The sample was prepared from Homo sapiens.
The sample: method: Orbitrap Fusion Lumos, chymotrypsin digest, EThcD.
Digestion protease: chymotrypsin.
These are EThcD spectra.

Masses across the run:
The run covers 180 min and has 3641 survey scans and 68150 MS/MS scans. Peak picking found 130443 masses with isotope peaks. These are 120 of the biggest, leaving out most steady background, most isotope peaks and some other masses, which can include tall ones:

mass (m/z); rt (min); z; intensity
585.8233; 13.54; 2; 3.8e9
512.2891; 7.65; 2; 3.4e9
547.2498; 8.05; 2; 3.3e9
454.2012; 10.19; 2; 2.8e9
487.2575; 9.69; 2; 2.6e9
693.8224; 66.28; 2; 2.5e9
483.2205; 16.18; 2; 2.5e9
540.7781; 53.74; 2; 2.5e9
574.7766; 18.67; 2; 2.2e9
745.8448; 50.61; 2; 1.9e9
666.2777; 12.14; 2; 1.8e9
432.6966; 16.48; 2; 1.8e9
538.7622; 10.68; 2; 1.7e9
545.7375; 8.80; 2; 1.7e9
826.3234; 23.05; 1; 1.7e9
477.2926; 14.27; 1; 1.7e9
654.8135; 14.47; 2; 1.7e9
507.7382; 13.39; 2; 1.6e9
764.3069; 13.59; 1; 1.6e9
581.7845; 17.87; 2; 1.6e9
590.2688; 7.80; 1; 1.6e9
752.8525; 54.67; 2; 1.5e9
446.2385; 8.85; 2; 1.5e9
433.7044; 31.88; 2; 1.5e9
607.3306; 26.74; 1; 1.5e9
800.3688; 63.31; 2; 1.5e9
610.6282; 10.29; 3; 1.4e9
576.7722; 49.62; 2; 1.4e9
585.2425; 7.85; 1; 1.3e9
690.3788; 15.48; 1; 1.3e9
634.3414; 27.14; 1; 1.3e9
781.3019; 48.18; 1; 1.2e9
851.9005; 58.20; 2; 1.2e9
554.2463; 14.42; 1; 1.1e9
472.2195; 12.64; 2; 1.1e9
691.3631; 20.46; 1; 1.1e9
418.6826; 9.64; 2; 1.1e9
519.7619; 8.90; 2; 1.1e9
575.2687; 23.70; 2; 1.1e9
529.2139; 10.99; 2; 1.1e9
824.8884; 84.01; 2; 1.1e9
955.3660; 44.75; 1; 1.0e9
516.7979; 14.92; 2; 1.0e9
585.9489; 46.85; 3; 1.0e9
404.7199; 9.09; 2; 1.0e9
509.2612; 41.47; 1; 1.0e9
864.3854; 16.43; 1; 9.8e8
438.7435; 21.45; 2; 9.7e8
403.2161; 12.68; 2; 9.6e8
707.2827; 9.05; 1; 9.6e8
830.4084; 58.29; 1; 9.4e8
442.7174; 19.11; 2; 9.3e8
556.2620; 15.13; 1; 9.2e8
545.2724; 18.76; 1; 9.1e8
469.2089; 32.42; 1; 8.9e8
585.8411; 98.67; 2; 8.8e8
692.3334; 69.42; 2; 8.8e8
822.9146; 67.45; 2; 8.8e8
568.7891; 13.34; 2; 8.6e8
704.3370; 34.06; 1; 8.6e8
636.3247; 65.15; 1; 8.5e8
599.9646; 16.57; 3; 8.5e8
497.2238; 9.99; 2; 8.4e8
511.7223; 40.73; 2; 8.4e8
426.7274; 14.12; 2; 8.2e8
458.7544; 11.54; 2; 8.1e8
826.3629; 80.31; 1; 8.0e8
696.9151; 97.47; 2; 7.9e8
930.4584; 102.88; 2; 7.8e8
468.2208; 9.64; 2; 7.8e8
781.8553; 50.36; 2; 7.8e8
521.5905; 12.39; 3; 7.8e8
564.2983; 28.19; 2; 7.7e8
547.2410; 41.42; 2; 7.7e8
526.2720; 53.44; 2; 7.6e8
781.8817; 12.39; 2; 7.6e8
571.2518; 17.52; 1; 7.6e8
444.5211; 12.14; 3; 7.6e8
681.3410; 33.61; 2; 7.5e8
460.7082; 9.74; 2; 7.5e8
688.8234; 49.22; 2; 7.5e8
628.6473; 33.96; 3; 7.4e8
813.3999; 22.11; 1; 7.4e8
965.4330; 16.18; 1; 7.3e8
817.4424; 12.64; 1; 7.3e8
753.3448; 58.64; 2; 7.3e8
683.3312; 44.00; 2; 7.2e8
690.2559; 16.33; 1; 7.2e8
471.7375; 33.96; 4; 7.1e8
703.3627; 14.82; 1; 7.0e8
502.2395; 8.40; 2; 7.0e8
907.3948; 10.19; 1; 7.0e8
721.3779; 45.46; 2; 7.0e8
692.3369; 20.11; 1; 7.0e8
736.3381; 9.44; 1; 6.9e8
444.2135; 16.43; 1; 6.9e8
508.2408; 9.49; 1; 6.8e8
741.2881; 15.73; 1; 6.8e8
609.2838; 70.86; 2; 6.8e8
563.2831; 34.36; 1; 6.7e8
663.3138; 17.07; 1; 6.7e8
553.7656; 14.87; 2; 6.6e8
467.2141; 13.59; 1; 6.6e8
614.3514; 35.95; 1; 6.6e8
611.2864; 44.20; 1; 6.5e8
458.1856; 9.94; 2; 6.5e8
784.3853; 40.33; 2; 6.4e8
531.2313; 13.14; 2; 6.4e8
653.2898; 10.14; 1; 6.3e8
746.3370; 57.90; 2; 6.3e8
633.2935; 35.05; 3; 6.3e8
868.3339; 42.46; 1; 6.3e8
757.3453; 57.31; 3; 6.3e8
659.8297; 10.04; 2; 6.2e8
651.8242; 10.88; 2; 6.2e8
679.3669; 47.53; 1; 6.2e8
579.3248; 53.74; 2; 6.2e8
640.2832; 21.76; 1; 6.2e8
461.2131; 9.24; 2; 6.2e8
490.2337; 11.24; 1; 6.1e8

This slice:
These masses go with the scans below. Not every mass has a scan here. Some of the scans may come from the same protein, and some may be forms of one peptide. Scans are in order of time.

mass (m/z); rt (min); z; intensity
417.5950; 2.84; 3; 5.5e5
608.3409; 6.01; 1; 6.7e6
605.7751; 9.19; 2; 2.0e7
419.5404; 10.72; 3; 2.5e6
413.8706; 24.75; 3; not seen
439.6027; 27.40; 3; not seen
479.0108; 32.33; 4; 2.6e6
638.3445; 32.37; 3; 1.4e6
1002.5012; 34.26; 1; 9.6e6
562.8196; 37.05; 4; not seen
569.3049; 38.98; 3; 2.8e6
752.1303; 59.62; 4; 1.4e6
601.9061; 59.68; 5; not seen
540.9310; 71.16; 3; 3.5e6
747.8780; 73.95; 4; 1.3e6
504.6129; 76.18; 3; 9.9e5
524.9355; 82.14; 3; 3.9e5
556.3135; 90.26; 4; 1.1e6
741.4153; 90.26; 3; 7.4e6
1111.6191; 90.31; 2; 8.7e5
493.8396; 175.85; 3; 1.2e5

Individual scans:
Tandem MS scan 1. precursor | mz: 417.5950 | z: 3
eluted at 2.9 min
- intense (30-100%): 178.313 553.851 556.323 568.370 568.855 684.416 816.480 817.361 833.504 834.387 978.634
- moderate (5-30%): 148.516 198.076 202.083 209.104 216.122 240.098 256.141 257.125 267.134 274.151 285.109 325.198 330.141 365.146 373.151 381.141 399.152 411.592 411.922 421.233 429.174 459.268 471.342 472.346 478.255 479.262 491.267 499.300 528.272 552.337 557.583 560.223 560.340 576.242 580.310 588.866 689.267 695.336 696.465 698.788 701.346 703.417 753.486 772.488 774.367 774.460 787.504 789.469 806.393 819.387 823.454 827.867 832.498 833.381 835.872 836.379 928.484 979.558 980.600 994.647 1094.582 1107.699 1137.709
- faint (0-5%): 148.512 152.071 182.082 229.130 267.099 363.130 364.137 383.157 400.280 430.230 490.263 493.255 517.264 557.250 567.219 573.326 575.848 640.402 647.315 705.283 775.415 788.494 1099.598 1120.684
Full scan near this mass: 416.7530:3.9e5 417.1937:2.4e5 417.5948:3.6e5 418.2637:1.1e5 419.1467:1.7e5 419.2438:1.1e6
Interpreted peaks: 994.647 = y9+, 400.280 = z3+, 568.370 = z5+, 696.465 = z6+, 753.486 = z7+, 978.634 = z9+, 553.851 = z10++, 257.125 = b2+, 560.340 = b10++, 274.151 = c2+, 499.300 = c4+, 556.323 = c5+, 684.416 = c6+, 980.600 = c9+, 568.855 = c10++, 1107.699 = z10+H+, 240.098 = b2-NH3+, 229.130 = a2+, 411.592 = precursor-H2O+++, 411.922 = precursor-NH3+++
Possible peptides: {"QQKPGKAPKRL": "99%"}
From: Immunoglobulin kappa variable 1-17 (IGKV1-17, P01599)

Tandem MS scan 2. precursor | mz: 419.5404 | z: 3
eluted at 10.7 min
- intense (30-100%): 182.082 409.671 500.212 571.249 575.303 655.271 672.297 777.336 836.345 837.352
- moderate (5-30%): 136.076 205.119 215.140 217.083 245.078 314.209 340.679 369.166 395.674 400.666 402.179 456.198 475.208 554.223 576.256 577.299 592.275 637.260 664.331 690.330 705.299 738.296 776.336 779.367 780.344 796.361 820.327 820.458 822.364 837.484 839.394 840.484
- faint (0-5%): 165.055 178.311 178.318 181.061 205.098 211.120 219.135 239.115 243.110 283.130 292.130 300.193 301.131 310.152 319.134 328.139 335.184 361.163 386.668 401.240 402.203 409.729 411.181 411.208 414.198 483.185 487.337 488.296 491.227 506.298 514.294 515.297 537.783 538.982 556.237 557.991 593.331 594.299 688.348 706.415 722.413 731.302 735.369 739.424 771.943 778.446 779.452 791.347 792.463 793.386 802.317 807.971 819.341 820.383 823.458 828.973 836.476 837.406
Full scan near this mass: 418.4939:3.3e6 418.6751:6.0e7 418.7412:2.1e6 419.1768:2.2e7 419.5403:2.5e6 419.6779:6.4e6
Interpreted peaks: none made
Possible peptides: unidentified

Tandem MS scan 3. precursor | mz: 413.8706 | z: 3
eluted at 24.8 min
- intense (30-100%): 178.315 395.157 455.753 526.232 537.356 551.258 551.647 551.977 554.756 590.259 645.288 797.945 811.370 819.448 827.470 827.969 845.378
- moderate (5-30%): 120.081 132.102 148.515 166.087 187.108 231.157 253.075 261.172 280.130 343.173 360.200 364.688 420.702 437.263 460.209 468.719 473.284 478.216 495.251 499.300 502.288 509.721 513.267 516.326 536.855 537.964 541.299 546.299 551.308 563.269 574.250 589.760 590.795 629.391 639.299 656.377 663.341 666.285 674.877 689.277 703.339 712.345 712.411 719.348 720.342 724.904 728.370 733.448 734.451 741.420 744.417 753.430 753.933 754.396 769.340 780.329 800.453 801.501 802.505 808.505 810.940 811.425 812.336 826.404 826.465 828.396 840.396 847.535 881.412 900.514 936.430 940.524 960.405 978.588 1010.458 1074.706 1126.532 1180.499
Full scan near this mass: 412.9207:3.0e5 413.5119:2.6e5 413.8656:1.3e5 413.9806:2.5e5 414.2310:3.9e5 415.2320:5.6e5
Interpreted peaks: 132.102 = y1+, 881.412 = z8+, 1010.458 = z9+, 343.173 = b3+, 554.756 = b10++, 231.157 = c2+, 360.200 = c3+, 473.284 = c4+, 703.339 = c6+, 840.396 = c7+, 420.702 = c7++, 478.216 = c8++, 563.269 = c10++, 769.340 = z7+H+
Possible peptides: {"GREIDDHDAVL": "90%"}
From: Beta-galactoside alpha-2,6-sialyltransferase 1 (ST6GAL1, P15907)

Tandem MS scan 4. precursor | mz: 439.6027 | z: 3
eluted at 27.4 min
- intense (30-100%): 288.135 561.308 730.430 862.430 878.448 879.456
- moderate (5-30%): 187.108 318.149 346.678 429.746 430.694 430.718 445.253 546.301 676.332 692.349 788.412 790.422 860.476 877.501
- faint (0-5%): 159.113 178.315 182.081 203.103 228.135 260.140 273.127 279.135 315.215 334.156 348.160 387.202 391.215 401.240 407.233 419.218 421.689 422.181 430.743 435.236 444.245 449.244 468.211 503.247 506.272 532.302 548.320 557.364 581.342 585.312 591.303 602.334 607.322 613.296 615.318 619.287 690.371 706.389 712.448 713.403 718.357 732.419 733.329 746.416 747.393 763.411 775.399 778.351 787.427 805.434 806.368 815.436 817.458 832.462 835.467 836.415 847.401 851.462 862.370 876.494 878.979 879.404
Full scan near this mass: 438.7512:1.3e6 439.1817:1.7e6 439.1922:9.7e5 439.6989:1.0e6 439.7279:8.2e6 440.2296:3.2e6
Interpreted peaks: none made
Possible peptides: not identified

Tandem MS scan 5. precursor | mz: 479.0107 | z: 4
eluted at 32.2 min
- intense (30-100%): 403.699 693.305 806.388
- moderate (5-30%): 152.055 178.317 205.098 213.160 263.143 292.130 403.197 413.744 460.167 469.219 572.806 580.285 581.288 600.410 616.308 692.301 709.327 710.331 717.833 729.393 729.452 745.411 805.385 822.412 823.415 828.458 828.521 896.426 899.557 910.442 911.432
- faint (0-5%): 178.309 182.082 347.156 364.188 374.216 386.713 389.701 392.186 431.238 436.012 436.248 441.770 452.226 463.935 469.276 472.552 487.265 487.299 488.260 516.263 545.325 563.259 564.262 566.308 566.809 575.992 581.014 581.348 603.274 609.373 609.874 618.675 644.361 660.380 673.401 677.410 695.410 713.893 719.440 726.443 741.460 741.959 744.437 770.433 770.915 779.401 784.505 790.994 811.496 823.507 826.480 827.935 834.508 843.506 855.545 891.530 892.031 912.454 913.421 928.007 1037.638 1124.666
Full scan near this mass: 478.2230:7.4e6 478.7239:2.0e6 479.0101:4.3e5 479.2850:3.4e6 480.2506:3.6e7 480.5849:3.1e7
Interpreted peaks: 205.098 = y1+, 770.433 = z6+, 713.893 = z11++, 770.915 = z12++, 827.935 = z13++, 374.216 = c3+, 488.260 = c4+, 644.361 = c5+, 386.713 = c6++, 436.248 = c7++, 516.263 = c8++, 572.806 = c9++, 575.992 = c14+++
Possible peptides: {"KNNNRQVC[+57.0215]IDPKLKW": "90%"}
From: Stromal cell-derived factor 1 (CXCL12, P48061)

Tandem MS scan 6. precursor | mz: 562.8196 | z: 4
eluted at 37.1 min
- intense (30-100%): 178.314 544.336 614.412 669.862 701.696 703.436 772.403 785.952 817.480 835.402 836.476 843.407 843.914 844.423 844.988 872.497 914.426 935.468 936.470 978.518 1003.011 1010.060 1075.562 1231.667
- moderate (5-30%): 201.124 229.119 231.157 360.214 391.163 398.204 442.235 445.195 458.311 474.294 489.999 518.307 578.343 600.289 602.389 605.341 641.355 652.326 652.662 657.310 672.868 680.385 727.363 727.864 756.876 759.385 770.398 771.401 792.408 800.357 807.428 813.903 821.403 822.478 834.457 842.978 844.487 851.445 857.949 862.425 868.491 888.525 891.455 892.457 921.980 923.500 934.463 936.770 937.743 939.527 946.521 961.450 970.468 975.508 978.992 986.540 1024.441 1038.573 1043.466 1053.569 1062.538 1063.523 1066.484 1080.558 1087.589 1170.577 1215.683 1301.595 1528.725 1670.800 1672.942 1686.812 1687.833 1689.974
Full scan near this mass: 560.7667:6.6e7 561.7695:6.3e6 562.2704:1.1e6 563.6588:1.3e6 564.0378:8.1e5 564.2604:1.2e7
Interpreted peaks: none made
Possible peptides: none found

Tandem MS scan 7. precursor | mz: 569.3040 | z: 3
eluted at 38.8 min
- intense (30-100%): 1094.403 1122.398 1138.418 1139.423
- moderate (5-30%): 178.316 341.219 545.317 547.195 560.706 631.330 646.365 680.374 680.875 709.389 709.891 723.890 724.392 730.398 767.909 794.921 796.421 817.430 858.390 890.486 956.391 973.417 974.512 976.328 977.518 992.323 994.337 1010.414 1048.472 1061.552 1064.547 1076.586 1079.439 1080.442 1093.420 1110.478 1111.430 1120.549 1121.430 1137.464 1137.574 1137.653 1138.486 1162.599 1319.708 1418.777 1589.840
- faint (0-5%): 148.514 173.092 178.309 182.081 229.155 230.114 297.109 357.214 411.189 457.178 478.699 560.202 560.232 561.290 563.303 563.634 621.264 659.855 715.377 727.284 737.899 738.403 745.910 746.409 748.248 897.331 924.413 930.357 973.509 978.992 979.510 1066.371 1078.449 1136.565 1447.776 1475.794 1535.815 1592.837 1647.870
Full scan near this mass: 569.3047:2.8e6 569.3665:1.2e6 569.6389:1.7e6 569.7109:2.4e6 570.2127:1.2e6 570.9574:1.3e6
Interpreted peaks: 745.910 = y14++, 631.330 = z6+, 730.398 = z7+, 817.430 = z8+, 1061.552 = z10+, 1162.599 = z11+, 659.855 = z12++, 709.389 = z13++, 737.899 = z14++, 794.921 = z15++, 545.317 = c5+, 646.365 = c6+, 890.486 = c8+, 977.518 = c9+, 1076.586 = c10+, 680.875 = c12++, 1447.776 = c13+, 724.392 = c13++, 767.909 = c14++, 796.421 = c15++, 1319.708 = z12+H+, 1418.777 = z13+H+, 1475.794 = z14+H+, 1589.840 = z15+H+, 563.303 = precursor-H2O+++, 563.634 = precursor-NH3+++, 709.891 = z13++ isotope, 738.403 = z14++ isotope, 746.409 = y14++ isotope
Possible peptides: {"TNGVRTFPSVRQSSGL": "99%"}

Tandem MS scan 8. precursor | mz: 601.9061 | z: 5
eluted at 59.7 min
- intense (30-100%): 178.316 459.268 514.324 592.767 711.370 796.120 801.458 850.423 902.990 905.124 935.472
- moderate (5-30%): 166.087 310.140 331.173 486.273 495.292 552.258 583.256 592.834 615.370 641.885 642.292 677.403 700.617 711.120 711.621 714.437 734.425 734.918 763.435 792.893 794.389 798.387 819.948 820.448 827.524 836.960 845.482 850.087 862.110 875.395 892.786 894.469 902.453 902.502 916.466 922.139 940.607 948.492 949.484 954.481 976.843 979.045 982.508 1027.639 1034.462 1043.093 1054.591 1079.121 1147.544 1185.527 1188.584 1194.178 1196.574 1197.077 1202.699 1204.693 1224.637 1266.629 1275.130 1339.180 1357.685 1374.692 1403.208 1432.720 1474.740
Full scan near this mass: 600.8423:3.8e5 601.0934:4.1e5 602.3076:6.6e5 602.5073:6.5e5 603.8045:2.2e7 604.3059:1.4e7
Interpreted peaks: 642.292 = y17+++, 1196.574 = z22++, 850.087 = z23+++, 892.786 = z24+++, 916.466 = z25+++, 935.472 = z26+++, 954.481 = z27+++, 331.173 = c4+, 459.268 = c5+, 615.370 = c6+, 714.437 = c7+, 827.524 = c8+, 940.607 = c9+, 1027.639 = c10+, 514.324 = c10++, 641.885 = c13++, 677.403 = c14++, 734.918 = c15++, 862.110 = c25+++, 905.124 = c26+++, 948.492 = b19-H2O++, 850.423 = z23+++ isotope, 1197.077 = z22++ isotope
Possible peptides: {"QGGAKRVIISAPSADAPM[+15.9949]FVM[+15.9949]GVNHEKY": "98%"}
From: Glyceraldehyde-3-phosphate dehydrogenase (GAPDH, P04406)

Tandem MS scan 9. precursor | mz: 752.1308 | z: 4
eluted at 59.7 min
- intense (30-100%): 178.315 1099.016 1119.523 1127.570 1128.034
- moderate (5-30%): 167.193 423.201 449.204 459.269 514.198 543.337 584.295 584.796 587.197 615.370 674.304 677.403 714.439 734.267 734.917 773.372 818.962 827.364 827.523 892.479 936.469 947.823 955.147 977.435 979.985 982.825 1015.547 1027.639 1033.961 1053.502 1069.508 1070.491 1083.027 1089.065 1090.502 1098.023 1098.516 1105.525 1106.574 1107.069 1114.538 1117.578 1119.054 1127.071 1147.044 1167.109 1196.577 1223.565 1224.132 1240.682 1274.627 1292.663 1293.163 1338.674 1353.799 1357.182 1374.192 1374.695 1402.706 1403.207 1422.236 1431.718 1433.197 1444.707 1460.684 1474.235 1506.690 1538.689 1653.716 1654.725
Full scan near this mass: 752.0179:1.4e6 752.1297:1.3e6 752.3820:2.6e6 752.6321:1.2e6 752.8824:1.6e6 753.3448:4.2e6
The same neutral mass as scan 8, at another charge and at about the same time. Shared peaks include that scan's c5+, c6+, c7+, c8+, c10+, c14++, c15++ and z22++.
Interpreted peaks: 1098.516 = y20++, 423.201 = z3+, 674.304 = z5+, 773.372 = z6+, 977.435 = z8+, 1223.565 = z10+, 1538.689 = z13+, 1653.716 = z14+, 827.364 = z14++, 1033.961 = z19++, 1090.502 = z20++, 1147.044 = z21++, 1196.577 = z22++, 1274.627 = z23++, 1338.674 = z24++, 1374.192 = z25++, 1402.706 = z26++, 459.269 = c5+, 615.370 = c6+, 714.439 = c7+, 827.523 = c8+, 1027.639 = c10+, 1353.799 = c14+, 677.403 = c14++, 734.917 = c15++, 818.962 = c17++, 892.479 = c18++, 1015.547 = c20++, 1089.065 = c21++, 1117.578 = c22++, 1167.109 = c23++, 1224.132 = c24++, 1292.663 = c25++, 1357.182 = c26++, 947.823 = c27+++, 1654.725 = z14+H+, 1099.016 = y20++ isotope, 1293.163 = c25++ isotope, 1374.695 = z25++ isotope, 1403.207 = z26++ isotope
Possible peptides: {"QGGAKRVIISAPSADAPM[+15.9949]FVM[+15.9949]GVNHEKY": "99%"}
From: Glyceraldehyde-3-phosphate dehydrogenase (GAPDH, P04406)

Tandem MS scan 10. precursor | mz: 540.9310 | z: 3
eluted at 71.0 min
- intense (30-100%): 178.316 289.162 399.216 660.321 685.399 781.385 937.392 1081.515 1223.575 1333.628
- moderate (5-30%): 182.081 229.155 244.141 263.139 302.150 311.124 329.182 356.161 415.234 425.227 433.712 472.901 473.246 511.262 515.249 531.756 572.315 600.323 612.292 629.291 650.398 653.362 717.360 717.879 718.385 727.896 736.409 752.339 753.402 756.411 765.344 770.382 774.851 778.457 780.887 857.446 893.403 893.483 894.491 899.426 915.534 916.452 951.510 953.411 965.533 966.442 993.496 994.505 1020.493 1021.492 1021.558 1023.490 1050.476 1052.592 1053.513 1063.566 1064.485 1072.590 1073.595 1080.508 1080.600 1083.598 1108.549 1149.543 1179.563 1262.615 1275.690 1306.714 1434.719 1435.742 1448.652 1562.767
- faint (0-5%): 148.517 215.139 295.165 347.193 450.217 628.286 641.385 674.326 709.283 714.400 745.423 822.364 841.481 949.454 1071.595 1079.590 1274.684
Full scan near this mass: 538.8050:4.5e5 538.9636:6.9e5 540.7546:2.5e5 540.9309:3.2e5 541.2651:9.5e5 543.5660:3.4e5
Interpreted peaks: none made
Possible peptides: none found

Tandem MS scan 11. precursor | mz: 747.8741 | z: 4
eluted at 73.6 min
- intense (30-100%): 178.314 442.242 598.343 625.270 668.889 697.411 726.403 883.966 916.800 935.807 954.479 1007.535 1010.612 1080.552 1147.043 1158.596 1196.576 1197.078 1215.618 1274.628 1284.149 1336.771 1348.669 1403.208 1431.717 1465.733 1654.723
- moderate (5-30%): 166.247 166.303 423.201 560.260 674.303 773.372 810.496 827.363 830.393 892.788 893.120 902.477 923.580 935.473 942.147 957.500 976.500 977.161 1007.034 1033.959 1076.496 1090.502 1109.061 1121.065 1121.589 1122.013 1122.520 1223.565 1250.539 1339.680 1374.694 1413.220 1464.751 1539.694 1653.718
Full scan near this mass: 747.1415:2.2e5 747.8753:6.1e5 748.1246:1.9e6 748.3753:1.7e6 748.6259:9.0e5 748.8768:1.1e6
Relative to scan 9, this peptide measures about 17.03 Da lighter. Shared peaks include that scan's z10+, z14+, z14++, z19++, z20++, z21++, z22++ and z23++. Moved by the same mass: that scan's c5+ to 442.242, c6+ to 598.343, c7+ to 697.411, c8+ to 810.496, c10+ to 1010.612.
Interpreted peaks: 423.201 = z3+, 560.260 = z4+, 674.303 = z5+, 773.372 = z6+, 830.393 = z7+, 1076.496 = z9+, 1223.565 = z10+, 1653.718 = z14+, 827.363 = z14++, 1033.959 = z19++, 1090.502 = z20++, 1147.043 = z21++, 1196.576 = z22++, 1274.628 = z23++, 892.788 = z24+++, 935.473 = z26+++, 954.479 = z27+++, 442.242 = c5+, 598.343 = c6+, 697.411 = c7+, 810.496 = c8+, 923.580 = c9+, 1010.612 = c10+, 1336.771 = c14+, 668.889 = c14++, 726.403 = c15++, 883.966 = c18++, 957.500 = c19++, 1007.034 = c20++, 1080.552 = c21++, 1109.061 = c22++, 1158.596 = c23++, 1215.618 = c24++, 1284.149 = c25++, 1348.669 = c26++, 942.147 = c27+++, 1539.694 = z13+H+, 1654.723 = z14+H+, 893.120 = z24+++ isotope, 935.807 = z26+++ isotope, 1007.535 = c20++ isotope, 1197.078 = z22++ isotope
Possible peptides: {"[-17.0265]-QGGAKRVIISAPSADAPM[+15.9949]FVM[+15.9949]GVNHEKY": "99%"}
From: Glyceraldehyde-3-phosphate dehydrogenase (GAPDH, P04406)

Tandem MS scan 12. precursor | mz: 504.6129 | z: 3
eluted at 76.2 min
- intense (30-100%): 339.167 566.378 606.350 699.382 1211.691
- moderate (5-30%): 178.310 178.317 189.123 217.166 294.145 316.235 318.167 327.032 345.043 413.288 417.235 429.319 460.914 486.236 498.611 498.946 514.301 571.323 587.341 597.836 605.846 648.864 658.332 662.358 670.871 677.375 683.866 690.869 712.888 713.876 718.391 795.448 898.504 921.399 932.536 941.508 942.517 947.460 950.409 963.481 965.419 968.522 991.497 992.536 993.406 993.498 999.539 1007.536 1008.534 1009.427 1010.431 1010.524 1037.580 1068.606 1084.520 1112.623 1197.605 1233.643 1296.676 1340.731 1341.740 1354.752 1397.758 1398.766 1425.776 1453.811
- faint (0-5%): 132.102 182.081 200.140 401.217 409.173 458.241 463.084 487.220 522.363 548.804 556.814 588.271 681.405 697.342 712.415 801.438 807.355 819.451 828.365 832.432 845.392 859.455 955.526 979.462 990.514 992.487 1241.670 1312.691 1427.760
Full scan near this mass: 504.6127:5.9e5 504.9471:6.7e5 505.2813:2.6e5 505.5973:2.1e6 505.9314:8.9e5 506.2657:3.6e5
Interpreted peaks: 132.102 = y1+, 189.123 = y2+, 318.167 = y3+, 417.235 = y4+, 587.341 = y6+, 963.481 = y9+, 1312.691 = y12+, 401.217 = z4+, 514.301 = z5+, 571.323 = z6+, 718.391 = z7+, 832.432 = z8+, 947.460 = z9+, 1084.520 = z10+, 1197.605 = z11+, 1296.676 = z12+, 712.888 = z13++, 200.140 = b2+, 597.836 = b11++, 662.358 = b12++, 690.869 = b13++, 217.166 = c2+, 316.235 = c3+, 429.319 = c4+, 566.378 = c5+, 681.405 = c6+, 795.448 = c7+, 942.517 = c8+, 999.539 = c9+, 1112.623 = c10+, 556.814 = c10++, 1211.691 = c11+, 606.350 = c11++, 1340.731 = c12+, 670.871 = c12++, 1397.758 = c13+, 699.382 = c13++, 1425.776 = z13+H+, 941.508 = c8-H+, 498.611 = precursor-H2O+++, 498.946 = precursor-H2O+++ isotope, 1341.740 = c12+ isotope
Possible peptides: {"AKVIHDNFGIVEGL": "99%"}
From: Glyceraldehyde-3-phosphate dehydrogenase (GAPDH, P04406)

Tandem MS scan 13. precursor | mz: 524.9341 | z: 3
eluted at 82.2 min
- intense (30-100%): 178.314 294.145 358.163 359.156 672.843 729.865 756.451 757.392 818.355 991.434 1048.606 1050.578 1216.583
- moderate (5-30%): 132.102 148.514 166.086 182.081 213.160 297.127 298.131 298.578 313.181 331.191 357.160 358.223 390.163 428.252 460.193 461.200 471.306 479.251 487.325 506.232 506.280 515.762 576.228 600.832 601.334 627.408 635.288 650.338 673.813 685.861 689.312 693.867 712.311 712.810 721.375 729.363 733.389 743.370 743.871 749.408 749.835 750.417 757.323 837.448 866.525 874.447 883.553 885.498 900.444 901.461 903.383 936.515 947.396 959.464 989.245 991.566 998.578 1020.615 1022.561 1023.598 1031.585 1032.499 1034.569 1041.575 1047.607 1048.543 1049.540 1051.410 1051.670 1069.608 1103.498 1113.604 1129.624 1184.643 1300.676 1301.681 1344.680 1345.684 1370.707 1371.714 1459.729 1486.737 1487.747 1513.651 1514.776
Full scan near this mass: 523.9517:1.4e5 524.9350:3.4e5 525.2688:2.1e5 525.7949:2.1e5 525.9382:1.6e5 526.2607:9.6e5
Interpreted peaks: 132.102 = y1+, 487.325 = y4+, 1129.624 = y9+, 600.832 = y10++, 693.867 = y12++, 358.223 = z3+, 471.306 = z4+, 627.408 = z5+, 756.451 = z6+, 885.498 = z7+, 998.578 = z8+, 1113.604 = z9+, 1184.643 = z10+, 650.338 = z11++, 1370.707 = z12+, 685.861 = z12++, 743.370 = z13++, 390.163 = c4+, 461.200 = c5+, 576.228 = c6+, 689.312 = c7+, 818.355 = c8+, 947.396 = c9+, 1103.498 = c10+, 1216.583 = c11+, 1344.680 = c12+, 672.843 = c12++, 729.865 = c13++, 1300.676 = z11+H+, 1371.714 = z12+H+, 1486.737 = z13+H+, 460.193 = c5-H+, 358.163 = DLE internal, 601.334 = y10++ isotope, 743.871 = z13++ isotope, 1301.681 = z11+H+ isotope, 1345.684 = c12+ isotope, 1487.747 = z13+H+ isotope
Possible peptides: {"ADADADLEERLKNL": "99%"}
From: Charged multivesicular body protein 2a (CHMP2A, O43633)

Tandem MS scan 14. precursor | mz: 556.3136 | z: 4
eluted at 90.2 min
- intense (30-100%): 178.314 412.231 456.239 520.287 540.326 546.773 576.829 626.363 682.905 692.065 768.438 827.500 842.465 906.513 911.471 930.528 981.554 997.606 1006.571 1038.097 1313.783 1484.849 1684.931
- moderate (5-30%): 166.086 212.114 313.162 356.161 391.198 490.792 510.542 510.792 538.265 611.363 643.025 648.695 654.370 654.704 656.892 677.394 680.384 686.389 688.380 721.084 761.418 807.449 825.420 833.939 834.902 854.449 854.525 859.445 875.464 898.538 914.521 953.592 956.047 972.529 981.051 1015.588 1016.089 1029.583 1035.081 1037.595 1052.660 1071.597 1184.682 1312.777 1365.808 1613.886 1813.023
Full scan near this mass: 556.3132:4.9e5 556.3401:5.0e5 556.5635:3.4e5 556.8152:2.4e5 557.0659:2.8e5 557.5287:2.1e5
Interpreted peaks: 166.086 = y1+, 761.418 = y7+, 875.464 = y8+, 914.521 = y17++, 688.380 = z6+, 859.445 = z8+, 972.529 = z9+, 1071.597 = z10+, 1184.682 = z11+, 1312.777 = z12+, 656.892 = z12++, 842.465 = z16++, 906.513 = z17++, 956.047 = z18++, 1006.571 = z19++, 1035.081 = z20++, 648.695 = b19+++, 686.389 = b20+++, 212.114 = c2+, 313.162 = c3+, 412.231 = c4+, 540.326 = c5+, 611.363 = c6+, 854.449 = c8+, 911.471 = c9+, 456.239 = c9++, 520.287 = c10++, 576.829 = c11++, 626.363 = c12++, 682.905 = c13++, 768.438 = c15++, 930.528 = c18++, 981.051 = c19++, 654.370 = c19+++, 1037.595 = c20++, 692.065 = c20+++, 1313.783 = z12+H+, 1484.849 = z14+H+, 1613.886 = z15+H+, 1684.931 = z16+H+, 1813.023 = z17+H+, 654.704 = c19+++ isotope, 981.554 = c19++ isotope, 1038.097 = c20++ isotope
Possible peptides: {"HGTVKAENGKLVINGNPITIF": "99%"}
From: Glyceraldehyde-3-phosphate dehydrogenase (GAPDH, P04406)

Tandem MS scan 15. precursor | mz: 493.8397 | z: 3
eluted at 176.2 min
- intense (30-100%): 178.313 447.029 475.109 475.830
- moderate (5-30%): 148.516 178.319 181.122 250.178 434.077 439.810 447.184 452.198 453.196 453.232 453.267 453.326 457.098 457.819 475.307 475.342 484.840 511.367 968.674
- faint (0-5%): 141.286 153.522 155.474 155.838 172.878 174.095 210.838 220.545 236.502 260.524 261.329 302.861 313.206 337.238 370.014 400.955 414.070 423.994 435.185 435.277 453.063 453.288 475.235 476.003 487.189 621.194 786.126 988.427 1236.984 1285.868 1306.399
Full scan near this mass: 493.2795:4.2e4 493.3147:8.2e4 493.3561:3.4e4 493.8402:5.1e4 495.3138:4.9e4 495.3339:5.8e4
Interpreted peaks: none made
Possible peptides: no confident match

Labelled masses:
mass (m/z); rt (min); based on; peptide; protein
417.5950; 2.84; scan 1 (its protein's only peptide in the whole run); QQKPGKAPKRL; IGKV1-17 (rests on one peptide)
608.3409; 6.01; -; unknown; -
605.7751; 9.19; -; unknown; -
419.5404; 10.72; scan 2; unknown; -
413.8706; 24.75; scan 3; GREIDDHDAVL; ST6GAL1
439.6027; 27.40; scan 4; unknown; -
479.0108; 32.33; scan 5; KNNNRQVC[+57.0215]IDPKLKW; CXCL12
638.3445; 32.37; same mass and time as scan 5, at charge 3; KNNNRQVC[+57.0215]IDPKLKW; CXCL12
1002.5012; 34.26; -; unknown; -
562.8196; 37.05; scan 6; unknown; -
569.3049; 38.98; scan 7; TNGVRTFPSVRQSSGL; -
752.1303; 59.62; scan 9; QGGAKRVIISAPSADAPM[+15.9949]FVM[+15.9949]GVNHEKY; GAPDH
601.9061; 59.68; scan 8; QGGAKRVIISAPSADAPM[+15.9949]FVM[+15.9949]GVNHEKY; GAPDH
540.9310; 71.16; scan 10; unknown; -
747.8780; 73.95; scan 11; [-17.0265]-QGGAKRVIISAPSADAPM[+15.9949]FVM[+15.9949]GVNHEKY; GAPDH
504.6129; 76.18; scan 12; AKVIHDNFGIVEGL; GAPDH
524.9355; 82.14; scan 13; ADADADLEERLKNL; CHMP2A
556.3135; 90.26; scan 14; HGTVKAENGKLVINGNPITIF; GAPDH
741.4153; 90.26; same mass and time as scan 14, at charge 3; HGTVKAENGKLVINGNPITIF; GAPDH
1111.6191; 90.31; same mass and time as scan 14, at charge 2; HGTVKAENGKLVINGNPITIF; GAPDH
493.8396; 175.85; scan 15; unknown; -

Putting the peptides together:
- Scans 8, 9, 11, 12 and 14: 3 peptides of Glyceraldehyde-3-phosphate dehydrogenase (GAPDH, P04406). These scans cover residues 57-77, 113-140 and 161-174 of its 335 residues.